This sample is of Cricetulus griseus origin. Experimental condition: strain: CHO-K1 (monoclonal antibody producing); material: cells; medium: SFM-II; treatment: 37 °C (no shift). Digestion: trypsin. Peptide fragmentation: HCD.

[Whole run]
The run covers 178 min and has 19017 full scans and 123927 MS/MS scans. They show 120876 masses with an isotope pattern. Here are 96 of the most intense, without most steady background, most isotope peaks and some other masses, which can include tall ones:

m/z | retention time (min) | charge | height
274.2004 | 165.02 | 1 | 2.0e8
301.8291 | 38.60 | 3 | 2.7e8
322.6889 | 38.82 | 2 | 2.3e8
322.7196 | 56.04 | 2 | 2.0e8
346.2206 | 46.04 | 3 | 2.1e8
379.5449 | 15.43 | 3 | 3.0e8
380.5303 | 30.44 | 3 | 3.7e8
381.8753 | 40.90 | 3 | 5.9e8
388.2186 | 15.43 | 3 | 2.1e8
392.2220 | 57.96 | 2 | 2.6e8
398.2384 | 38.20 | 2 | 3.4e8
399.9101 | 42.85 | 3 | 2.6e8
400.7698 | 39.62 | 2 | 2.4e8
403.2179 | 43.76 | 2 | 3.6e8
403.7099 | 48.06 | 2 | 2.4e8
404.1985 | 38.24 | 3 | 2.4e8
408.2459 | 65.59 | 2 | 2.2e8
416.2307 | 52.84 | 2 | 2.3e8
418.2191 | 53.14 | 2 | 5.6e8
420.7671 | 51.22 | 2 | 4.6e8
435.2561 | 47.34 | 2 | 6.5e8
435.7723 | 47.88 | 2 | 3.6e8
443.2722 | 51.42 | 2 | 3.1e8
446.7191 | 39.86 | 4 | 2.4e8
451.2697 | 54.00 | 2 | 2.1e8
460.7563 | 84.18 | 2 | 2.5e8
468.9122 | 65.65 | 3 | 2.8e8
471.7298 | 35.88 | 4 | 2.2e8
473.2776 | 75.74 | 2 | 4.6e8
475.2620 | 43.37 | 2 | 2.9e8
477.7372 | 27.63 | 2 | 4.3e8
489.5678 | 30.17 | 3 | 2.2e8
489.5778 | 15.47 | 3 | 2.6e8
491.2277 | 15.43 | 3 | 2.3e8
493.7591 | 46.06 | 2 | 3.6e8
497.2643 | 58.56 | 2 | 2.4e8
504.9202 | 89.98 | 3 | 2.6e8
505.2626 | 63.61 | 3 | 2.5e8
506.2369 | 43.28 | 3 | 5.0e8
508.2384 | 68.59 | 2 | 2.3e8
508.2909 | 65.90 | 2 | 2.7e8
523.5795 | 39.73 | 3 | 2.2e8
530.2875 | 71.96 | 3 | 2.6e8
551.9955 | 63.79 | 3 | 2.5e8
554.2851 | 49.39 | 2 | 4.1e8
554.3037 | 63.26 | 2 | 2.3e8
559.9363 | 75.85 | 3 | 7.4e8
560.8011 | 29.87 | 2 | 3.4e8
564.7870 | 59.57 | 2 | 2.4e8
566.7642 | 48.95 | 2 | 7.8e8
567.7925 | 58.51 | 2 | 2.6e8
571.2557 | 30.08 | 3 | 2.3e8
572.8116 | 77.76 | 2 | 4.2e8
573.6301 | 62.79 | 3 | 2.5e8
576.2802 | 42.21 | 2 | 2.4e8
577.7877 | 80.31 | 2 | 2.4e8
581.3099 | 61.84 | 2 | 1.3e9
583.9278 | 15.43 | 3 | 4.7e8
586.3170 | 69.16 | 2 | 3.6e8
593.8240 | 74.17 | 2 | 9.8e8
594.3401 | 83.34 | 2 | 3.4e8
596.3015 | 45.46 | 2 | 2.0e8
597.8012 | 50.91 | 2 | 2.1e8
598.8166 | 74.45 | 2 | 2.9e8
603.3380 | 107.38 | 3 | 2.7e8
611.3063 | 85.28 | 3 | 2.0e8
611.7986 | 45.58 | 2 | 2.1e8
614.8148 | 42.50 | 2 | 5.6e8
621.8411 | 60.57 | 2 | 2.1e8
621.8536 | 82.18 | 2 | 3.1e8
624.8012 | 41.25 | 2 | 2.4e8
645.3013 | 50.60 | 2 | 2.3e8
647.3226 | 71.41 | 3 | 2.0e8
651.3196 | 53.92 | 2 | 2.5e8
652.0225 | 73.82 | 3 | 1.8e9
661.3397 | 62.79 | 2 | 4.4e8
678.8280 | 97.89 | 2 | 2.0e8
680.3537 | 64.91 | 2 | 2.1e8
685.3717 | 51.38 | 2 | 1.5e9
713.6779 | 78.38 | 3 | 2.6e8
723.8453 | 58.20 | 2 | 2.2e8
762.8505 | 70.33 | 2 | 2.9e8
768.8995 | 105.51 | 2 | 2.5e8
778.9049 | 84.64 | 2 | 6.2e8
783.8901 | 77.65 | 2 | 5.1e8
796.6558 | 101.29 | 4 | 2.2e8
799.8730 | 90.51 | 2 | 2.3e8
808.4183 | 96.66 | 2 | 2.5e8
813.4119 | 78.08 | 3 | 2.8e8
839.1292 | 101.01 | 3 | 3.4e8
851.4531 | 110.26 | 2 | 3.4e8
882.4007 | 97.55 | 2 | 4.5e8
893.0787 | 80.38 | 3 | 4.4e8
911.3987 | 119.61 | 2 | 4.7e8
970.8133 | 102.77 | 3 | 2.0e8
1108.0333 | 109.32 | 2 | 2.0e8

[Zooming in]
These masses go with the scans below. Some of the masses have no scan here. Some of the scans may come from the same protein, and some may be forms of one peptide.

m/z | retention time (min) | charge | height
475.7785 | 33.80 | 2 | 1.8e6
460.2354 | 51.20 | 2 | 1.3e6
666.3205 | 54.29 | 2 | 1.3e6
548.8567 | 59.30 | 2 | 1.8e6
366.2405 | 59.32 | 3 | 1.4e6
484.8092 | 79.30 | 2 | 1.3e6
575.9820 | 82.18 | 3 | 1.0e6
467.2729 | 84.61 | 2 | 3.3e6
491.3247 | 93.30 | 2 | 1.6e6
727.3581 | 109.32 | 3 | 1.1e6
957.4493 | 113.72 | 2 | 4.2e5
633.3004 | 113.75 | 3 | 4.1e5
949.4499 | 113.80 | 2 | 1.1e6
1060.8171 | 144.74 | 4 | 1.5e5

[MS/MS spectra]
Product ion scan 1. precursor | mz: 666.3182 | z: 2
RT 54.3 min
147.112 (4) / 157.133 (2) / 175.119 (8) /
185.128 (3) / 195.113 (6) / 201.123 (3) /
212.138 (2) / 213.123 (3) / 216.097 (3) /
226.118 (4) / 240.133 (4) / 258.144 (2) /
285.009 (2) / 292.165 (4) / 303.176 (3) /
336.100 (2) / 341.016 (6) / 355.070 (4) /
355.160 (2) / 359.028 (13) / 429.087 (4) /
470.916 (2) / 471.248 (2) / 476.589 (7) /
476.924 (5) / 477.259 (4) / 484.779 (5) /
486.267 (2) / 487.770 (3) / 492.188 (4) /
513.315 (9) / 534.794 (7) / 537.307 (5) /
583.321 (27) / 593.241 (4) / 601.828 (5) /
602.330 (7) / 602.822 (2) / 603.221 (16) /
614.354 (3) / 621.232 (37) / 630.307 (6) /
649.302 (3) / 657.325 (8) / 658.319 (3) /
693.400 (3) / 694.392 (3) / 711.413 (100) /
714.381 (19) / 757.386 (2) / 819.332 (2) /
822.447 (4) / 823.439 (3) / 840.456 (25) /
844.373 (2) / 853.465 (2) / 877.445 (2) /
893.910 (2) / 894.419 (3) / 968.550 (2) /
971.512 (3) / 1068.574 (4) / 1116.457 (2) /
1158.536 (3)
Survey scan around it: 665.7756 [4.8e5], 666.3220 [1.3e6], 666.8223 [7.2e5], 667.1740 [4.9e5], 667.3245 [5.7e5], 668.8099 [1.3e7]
Match: C[Pyro-carbamidomethyl]GYKEPTPIQR (70%); or another sequence or form (30%)
Marked peaks: 175.119 (y1), 303.176 (y2), 513.315 (y4), 711.413 (y6), 840.456 (y7), 968.550 (y8), 484.779 (y8++), 492.188 (b4), 621.232 (b5), 819.332 (b7), 693.400 (y6-H2O), 694.392 (y6-NH3), 822.447 (y7-H2O), 603.221 (b5-H2O), 336.100 (a3), 593.241 (a5), 240.133 (int(KE-H2O)), 258.144 (int(KE)), 292.165 (int(YK))

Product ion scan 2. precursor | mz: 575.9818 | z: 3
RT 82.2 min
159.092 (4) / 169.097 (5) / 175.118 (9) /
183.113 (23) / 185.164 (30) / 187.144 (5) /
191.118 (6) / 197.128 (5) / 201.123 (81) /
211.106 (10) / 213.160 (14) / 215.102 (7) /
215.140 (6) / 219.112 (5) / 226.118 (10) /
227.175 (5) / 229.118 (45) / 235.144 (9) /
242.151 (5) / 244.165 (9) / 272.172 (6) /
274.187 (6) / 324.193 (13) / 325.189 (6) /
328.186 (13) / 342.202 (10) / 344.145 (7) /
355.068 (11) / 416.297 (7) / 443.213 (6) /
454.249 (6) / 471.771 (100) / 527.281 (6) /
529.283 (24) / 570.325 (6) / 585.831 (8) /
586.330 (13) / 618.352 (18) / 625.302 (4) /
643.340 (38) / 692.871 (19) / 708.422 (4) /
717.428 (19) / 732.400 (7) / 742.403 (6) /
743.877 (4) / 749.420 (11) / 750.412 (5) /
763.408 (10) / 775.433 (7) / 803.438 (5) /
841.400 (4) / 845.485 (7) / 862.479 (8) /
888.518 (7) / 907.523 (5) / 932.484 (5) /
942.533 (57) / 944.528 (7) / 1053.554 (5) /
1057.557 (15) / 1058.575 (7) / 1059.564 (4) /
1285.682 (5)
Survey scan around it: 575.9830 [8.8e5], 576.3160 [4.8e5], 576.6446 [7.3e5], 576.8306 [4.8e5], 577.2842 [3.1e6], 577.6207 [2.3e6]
Match: EVLVDIDPQVSDKLR (99%)
Marked peaks: 175.118 (y1), 416.297 (y3), 618.352 (y5), 717.428 (y6), 845.485 (y7), 942.533 (y8), 471.771 (y8++), 1057.557 (y9), 529.283 (y9++), 585.831 (y10++), 1285.682 (y11), 643.340 (y11++), 692.871 (y12++), 749.420 (y13++), 229.118 (b2), 342.202 (b3), 211.106 (b2-H2O), 324.193 (b3-H2O), 201.123 (a2), 185.164 (int(VL-CO)), 213.160 (int(VL)), 215.102 (int(VD)), 226.118 (int(PQ)), 325.189 (int(PQV)), 328.186 (int(LVD)), 344.145 (int(DID)), 443.213 (int(VDID))

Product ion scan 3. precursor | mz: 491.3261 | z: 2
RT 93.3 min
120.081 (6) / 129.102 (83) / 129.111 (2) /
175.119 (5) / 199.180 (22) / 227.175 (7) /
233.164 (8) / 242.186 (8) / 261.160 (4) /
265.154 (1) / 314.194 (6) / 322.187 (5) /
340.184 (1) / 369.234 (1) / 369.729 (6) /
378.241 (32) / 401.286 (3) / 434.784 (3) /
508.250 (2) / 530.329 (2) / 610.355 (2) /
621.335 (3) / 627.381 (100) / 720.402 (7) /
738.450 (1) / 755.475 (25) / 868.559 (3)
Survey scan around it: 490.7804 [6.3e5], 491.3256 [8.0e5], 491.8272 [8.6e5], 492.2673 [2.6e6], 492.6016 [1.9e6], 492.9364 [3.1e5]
Match: ILKEPIIR (50%); or ILKPEIIR (45%)
Marked peaks, assuming the first: 175.119 (y1), 401.286 (y3), 627.381 (y5), 314.194 (y5++), 755.475 (y6), 378.241 (y6++), 868.559 (y7), 434.784 (y7++), 227.175 (b2), 610.355 (y5-NH3), 738.450 (y6-NH3), 369.234 (y6-H2O++), 369.729 (y6-NH3++), 199.180 (a2), 242.186 (int(LK)), 340.184 (int(EPI))

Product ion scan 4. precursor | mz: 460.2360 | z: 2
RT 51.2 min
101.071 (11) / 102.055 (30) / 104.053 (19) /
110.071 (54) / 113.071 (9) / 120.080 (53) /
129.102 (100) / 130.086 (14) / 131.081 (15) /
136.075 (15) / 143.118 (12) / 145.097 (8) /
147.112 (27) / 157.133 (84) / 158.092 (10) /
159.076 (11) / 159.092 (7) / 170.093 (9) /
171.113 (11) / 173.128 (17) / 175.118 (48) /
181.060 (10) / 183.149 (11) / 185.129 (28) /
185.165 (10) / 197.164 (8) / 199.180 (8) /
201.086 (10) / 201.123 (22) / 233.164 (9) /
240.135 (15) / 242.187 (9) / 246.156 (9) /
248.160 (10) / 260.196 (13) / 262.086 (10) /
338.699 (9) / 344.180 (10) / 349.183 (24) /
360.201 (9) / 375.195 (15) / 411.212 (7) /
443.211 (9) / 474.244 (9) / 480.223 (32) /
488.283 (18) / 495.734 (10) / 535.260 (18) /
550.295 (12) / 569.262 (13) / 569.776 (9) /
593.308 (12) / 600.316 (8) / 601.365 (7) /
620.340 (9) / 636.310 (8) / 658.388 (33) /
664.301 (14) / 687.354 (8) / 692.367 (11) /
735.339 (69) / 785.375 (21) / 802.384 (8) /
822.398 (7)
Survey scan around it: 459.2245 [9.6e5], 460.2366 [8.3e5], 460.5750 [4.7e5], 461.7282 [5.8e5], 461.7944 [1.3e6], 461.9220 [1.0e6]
Match: NM[Oxidation]GLIAER (90%)
Marked peaks: 175.118 (y1), 375.195 (y3), 488.283 (y4), 601.365 (y5), 658.388 (y6), 262.086 (b2), 158.092 (y1-NH3), 102.055 (imm. E), 104.053 (imm. M)

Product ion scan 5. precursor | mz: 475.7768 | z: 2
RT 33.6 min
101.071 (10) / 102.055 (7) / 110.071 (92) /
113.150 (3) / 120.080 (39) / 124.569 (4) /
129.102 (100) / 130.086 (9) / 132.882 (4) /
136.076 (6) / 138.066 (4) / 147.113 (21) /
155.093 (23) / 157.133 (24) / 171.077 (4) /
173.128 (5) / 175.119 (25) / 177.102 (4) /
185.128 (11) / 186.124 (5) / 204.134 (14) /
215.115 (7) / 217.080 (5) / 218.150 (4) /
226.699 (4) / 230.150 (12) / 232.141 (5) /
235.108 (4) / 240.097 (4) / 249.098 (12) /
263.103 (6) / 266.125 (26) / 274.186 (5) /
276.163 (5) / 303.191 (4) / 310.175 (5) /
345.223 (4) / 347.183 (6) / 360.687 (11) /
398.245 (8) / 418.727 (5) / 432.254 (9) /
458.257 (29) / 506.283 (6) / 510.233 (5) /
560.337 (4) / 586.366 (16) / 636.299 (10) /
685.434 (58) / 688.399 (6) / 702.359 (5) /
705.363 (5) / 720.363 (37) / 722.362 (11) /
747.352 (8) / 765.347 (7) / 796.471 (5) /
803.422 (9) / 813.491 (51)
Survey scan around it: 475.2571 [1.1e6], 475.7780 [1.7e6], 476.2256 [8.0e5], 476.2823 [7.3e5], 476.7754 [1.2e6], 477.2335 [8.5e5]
Match: HQVQLLGR (99%)
Marked peaks: 175.119 (y1), 232.141 (y2), 345.223 (y3), 586.366 (y5), 685.434 (y6), 813.491 (y7), 266.125 (b2), 215.115 (y2-NH3), 796.471 (y7-NH3), 249.098 (b2-NH3), 347.183 (b3-H2O), 101.071 (imm. Q), 110.071 (imm. H)

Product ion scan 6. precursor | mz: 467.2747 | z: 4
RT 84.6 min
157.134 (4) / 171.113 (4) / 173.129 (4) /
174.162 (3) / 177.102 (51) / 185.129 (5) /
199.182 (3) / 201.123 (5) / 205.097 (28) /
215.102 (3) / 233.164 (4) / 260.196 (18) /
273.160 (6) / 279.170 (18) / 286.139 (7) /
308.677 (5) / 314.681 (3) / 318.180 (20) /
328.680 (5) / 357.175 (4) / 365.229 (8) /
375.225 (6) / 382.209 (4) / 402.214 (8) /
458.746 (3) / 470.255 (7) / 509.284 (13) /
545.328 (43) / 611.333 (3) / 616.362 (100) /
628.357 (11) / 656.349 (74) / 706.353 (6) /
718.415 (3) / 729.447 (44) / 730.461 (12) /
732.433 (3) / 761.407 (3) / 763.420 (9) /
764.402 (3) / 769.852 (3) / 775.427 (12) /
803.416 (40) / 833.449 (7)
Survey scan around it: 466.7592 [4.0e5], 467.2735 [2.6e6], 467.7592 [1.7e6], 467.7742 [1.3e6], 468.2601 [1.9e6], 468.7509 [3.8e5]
Match: HQVQLLGRGFIAGIDLK as its M+1 isotope (75%); or another sequence or form (25%)
Marked peaks: 260.196 (y2), 375.225 (y3), 545.328 (y5), 616.362 (y6), 729.447 (y7), 365.229 (y7++), 286.139 (int(GID)), 318.180 (int(GFI)), 357.175 (int(AGID))

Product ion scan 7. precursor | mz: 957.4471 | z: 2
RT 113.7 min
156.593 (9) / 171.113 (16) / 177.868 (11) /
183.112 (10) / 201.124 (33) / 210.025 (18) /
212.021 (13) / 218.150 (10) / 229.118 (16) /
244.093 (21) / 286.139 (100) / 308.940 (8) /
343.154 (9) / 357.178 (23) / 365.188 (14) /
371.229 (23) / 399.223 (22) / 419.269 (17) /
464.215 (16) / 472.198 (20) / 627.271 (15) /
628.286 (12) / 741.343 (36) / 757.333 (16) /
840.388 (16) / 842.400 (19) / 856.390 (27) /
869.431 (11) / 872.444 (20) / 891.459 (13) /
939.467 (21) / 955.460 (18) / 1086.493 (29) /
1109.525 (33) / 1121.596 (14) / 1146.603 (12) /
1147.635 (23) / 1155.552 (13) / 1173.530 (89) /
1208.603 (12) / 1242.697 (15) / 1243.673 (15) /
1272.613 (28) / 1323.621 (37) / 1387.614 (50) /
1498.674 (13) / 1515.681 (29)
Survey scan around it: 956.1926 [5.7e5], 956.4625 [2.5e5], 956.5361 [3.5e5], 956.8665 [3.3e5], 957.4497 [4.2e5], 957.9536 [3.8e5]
Match: GIDIQDVSMVVNYDM[Oxidation]AK (95%)
Marked peaks: 218.150 (y2), 365.188 (y3), 757.333 (y6), 856.390 (y7), 955.460 (y8), 1086.493 (y9), 1173.530 (y10), 1272.613 (y11), 1387.614 (y12), 1515.681 (y13), 171.113 (b2), 286.139 (b3), 399.223 (b4), 201.124 (y2-NH3), 891.459 (y8-CH4SO), 1109.525 (y10-CH4SO), 1208.603 (y11-CH4SO), 628.286 (y11-NH3++), 1323.621 (y12-CH4SO), 1498.674 (y13-NH3), 371.229 (a4), 229.118 (int(ID)), 244.093 (int(QD)), 357.178 (int(DIQ))

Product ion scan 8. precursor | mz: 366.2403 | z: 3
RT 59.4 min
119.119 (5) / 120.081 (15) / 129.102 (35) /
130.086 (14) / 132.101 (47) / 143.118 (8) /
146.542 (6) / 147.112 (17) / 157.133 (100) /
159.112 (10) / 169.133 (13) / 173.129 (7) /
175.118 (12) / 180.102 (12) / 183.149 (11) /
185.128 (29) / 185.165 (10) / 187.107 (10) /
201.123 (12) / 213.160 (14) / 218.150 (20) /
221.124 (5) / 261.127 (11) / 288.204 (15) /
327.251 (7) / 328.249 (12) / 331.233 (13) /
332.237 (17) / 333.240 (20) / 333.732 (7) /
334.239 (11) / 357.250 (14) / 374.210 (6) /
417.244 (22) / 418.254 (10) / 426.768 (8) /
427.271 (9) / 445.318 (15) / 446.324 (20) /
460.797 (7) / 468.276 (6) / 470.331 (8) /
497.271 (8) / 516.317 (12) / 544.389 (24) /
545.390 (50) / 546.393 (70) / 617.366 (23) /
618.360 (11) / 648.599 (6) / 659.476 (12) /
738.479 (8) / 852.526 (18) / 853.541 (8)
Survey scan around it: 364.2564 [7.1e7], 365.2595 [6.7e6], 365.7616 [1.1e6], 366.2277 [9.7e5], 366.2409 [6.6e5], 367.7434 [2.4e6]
Match: KKPTAIVNII (90%)
Marked peaks: 132.101 (y1), 129.102 (b2++), 738.479 (b7), 852.526 (b8), 426.768 (b8++), 418.254 (b8-NH3++)

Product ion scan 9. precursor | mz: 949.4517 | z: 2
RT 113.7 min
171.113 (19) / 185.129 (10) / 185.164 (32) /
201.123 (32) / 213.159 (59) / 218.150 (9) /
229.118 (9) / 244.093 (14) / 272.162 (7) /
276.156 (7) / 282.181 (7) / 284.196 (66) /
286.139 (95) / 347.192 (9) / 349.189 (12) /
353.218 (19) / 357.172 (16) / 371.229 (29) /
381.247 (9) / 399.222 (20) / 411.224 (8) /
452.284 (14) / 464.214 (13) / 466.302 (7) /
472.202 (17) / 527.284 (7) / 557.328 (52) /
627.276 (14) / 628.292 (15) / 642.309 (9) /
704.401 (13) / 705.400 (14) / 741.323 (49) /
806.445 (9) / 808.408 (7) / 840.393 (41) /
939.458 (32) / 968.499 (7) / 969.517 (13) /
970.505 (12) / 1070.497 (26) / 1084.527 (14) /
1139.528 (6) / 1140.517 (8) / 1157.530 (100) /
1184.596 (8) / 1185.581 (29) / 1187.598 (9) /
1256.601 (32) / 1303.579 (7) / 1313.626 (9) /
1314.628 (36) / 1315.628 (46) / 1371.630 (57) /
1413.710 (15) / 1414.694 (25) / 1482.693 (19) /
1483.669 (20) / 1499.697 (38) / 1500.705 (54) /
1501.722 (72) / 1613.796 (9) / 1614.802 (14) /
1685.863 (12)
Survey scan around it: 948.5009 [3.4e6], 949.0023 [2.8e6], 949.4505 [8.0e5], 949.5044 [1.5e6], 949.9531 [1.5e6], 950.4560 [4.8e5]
Against scan 7, this peptide measures about 15.99 Da lighter. The peaks in common include that scan's b2, b3, b4 and y2. Moved by the same mass: scan 7's y3 to 349.189, y7 to 840.393, y8 to 939.458, y9 to 1070.497, y10 to 1157.530.
Match: GIDIQDVSMVVNYDMAK (99%)
Marked peaks: 218.150 (y2), 349.189 (y3), 464.214 (y4), 627.276 (y5), 741.323 (y6), 840.393 (y7), 939.458 (y8), 1070.497 (y9), 1157.530 (y10), 1256.601 (y11), 1371.630 (y12), 1499.697 (y13), 171.113 (b2), 286.139 (b3), 399.222 (b4), 527.284 (b5), 642.309 (b6), 201.123 (y2-NH3), 1139.528 (y10-H2O), 371.229 (a4), 229.118 (int(ID)), 244.093 (int(QD)), 472.202 (int(DIQD)), 1500.705 (y13 isotope)

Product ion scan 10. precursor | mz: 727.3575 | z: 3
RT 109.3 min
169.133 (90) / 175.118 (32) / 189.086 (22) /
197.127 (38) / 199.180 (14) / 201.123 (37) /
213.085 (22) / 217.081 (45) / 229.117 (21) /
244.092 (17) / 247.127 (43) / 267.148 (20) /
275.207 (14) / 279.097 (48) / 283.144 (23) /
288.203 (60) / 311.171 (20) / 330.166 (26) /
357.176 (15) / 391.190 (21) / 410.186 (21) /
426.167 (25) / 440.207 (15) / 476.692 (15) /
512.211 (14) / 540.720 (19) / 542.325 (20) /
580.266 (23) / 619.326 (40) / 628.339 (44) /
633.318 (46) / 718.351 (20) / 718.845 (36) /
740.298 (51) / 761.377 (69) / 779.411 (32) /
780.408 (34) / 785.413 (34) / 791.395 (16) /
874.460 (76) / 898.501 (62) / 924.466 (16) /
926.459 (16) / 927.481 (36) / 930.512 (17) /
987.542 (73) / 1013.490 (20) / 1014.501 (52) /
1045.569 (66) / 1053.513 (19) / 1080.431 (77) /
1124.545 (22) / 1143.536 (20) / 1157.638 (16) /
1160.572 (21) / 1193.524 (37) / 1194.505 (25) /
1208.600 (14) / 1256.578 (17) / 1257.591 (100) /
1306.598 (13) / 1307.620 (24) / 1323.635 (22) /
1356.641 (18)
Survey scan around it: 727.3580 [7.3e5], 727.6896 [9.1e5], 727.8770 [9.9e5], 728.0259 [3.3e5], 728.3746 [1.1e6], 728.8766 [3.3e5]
Match: DHVEVC[Carbamidomethyl]PDAGIIIQELSER (99%)
Marked peaks: 175.118 (y1), 391.190 (y3), 633.318 (y5), 761.377 (y6), 874.460 (y7), 987.542 (y8), 1157.638 (y10), 580.266 (b5), 740.298 (b6), 476.692 (b8++), 512.211 (b9++), 1080.431 (b10), 540.720 (b10++), 1193.524 (b11), 1306.598 (b12), 244.092 (int(DAG)), 330.166 (int(ELS)), 357.176 (int(DAGI))

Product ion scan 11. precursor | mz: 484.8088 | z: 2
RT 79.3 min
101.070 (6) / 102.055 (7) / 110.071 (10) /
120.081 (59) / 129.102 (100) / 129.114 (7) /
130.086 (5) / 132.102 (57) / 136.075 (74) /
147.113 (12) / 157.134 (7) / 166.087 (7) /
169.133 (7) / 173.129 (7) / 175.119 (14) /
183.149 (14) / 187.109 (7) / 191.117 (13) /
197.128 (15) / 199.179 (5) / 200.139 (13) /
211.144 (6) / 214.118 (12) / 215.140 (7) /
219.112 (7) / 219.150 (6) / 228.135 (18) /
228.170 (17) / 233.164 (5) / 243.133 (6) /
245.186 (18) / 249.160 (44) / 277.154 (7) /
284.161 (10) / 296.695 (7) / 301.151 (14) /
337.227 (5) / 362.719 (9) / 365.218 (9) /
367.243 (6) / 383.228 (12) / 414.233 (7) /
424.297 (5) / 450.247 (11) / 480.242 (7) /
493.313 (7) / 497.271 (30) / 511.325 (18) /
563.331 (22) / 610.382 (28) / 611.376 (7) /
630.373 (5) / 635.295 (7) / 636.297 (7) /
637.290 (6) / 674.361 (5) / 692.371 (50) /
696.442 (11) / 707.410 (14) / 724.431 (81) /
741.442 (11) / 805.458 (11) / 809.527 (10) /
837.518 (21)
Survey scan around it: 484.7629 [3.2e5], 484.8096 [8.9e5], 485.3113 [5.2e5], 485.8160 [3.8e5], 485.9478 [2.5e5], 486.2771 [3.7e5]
Relative to scan 8, this peptide measures about 128.10 Da lighter. Recurring here: that scan's y1. Moved by the same mass, divided by the ion's charge: that scan's b7 to 610.382 (b6 here), b8 to 724.431 (b7 here), b8++ to 362.719 (b7++ here).
Match: KPTAIVNII (98%)
Marked peaks: 132.102 (y1), 245.186 (y2), 511.325 (b5), 610.382 (b6), 724.431 (b7), 362.719 (b7++), 837.518 (b8), 493.313 (b5-H2O), 296.695 (b6-H2O++), 707.410 (b7-NH3), 696.442 (a7), 809.527 (a8), 383.228 (int(PTAI))

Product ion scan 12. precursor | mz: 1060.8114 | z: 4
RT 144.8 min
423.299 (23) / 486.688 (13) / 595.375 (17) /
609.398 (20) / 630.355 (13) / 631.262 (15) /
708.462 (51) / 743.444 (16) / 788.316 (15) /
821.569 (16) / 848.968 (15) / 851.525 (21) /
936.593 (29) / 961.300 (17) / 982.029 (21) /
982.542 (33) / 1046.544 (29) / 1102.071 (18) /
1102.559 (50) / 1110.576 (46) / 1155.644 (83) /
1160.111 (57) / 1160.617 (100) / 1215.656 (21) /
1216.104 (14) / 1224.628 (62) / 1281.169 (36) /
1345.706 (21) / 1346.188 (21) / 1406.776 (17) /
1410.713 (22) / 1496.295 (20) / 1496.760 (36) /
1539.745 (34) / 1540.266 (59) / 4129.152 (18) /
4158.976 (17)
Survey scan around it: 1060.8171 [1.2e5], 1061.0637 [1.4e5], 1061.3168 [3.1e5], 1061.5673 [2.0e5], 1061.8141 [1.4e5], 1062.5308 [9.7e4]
Match: VVSPVLILDLISGDEELEVQEDVTLEHLPESVLQDVIR (90%)
Marked peaks: 630.355 (y5), 743.444 (y6), 1155.644 (y10), 982.029 (y17++), 1046.544 (y18++), 1110.576 (y19++), 1160.111 (y20++), 1224.628 (y21++), 1281.169 (y22++), 1345.706 (y23++), 1539.745 (y27++), 595.375 (b6), 708.462 (b7), 1102.071 (y19-NH3++), 1216.104 (y21-NH3++), 1160.617 (y20++ isotope)

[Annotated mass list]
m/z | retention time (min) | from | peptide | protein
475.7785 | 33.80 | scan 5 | HQVQLLGR | Ddx23
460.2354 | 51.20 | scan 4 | NM[Oxidation]GLIAER | Ano6
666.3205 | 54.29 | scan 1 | C[Pyro-carbamidomethyl]GYKEPTPIQR (uncertain) | Ddx23, if the peptide is right
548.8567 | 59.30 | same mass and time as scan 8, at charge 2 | KKPTAIVNII | Znf365
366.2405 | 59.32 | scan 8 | KKPTAIVNII | Znf365
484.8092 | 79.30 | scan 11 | KPTAIVNII | Znf365
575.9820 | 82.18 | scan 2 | EVLVDIDPQVSDKLR | Ndufaf7
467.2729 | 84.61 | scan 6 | HQVQLLGRGFIAGIDLK as its M+1 isotope (uncertain) | Ddx23, if the peptide is right
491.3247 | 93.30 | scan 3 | ILKEPIIR (uncertain) | Cdc27, if the peptide is right
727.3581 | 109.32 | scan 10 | DHVEVC[Carbamidomethyl]PDAGIIIQELSER | Ndufaf7
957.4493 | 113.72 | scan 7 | GIDIQDVSMVVNYDM[Oxidation]AK | Ddx23
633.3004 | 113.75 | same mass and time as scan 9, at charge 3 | GIDIQDVSMVVNYDMAK | Ddx23
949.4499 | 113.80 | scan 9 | GIDIQDVSMVVNYDMAK | Ddx23
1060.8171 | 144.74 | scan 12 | VVSPVLILDLISGDEELEVQEDVTLEHLPESVLQDVIR | Exoc7

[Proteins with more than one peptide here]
- Scans 2 and 10: 2 peptides of Protein arginine methyltransferase NDUFAF7 (Ndufaf7, A0A9J7GFV5). These scans cover residues 254-268 and 289-307 of its 460 residues.
- Scans 5, 7 and 9: 2 peptides of Probable ATP-dependent RNA helicase DDX23 (Ddx23, G3I6K0). These scans cover residues 293-300 and 726-742 of its 819 residues. Scans 1 and 6 may belong here too.
- Scans 8 and 11: 2 peptides of Protein ZNF365 isoform X2 (Znf365, A0A8C2M2H8). These scans cover residues 394-403 of its 403 residues.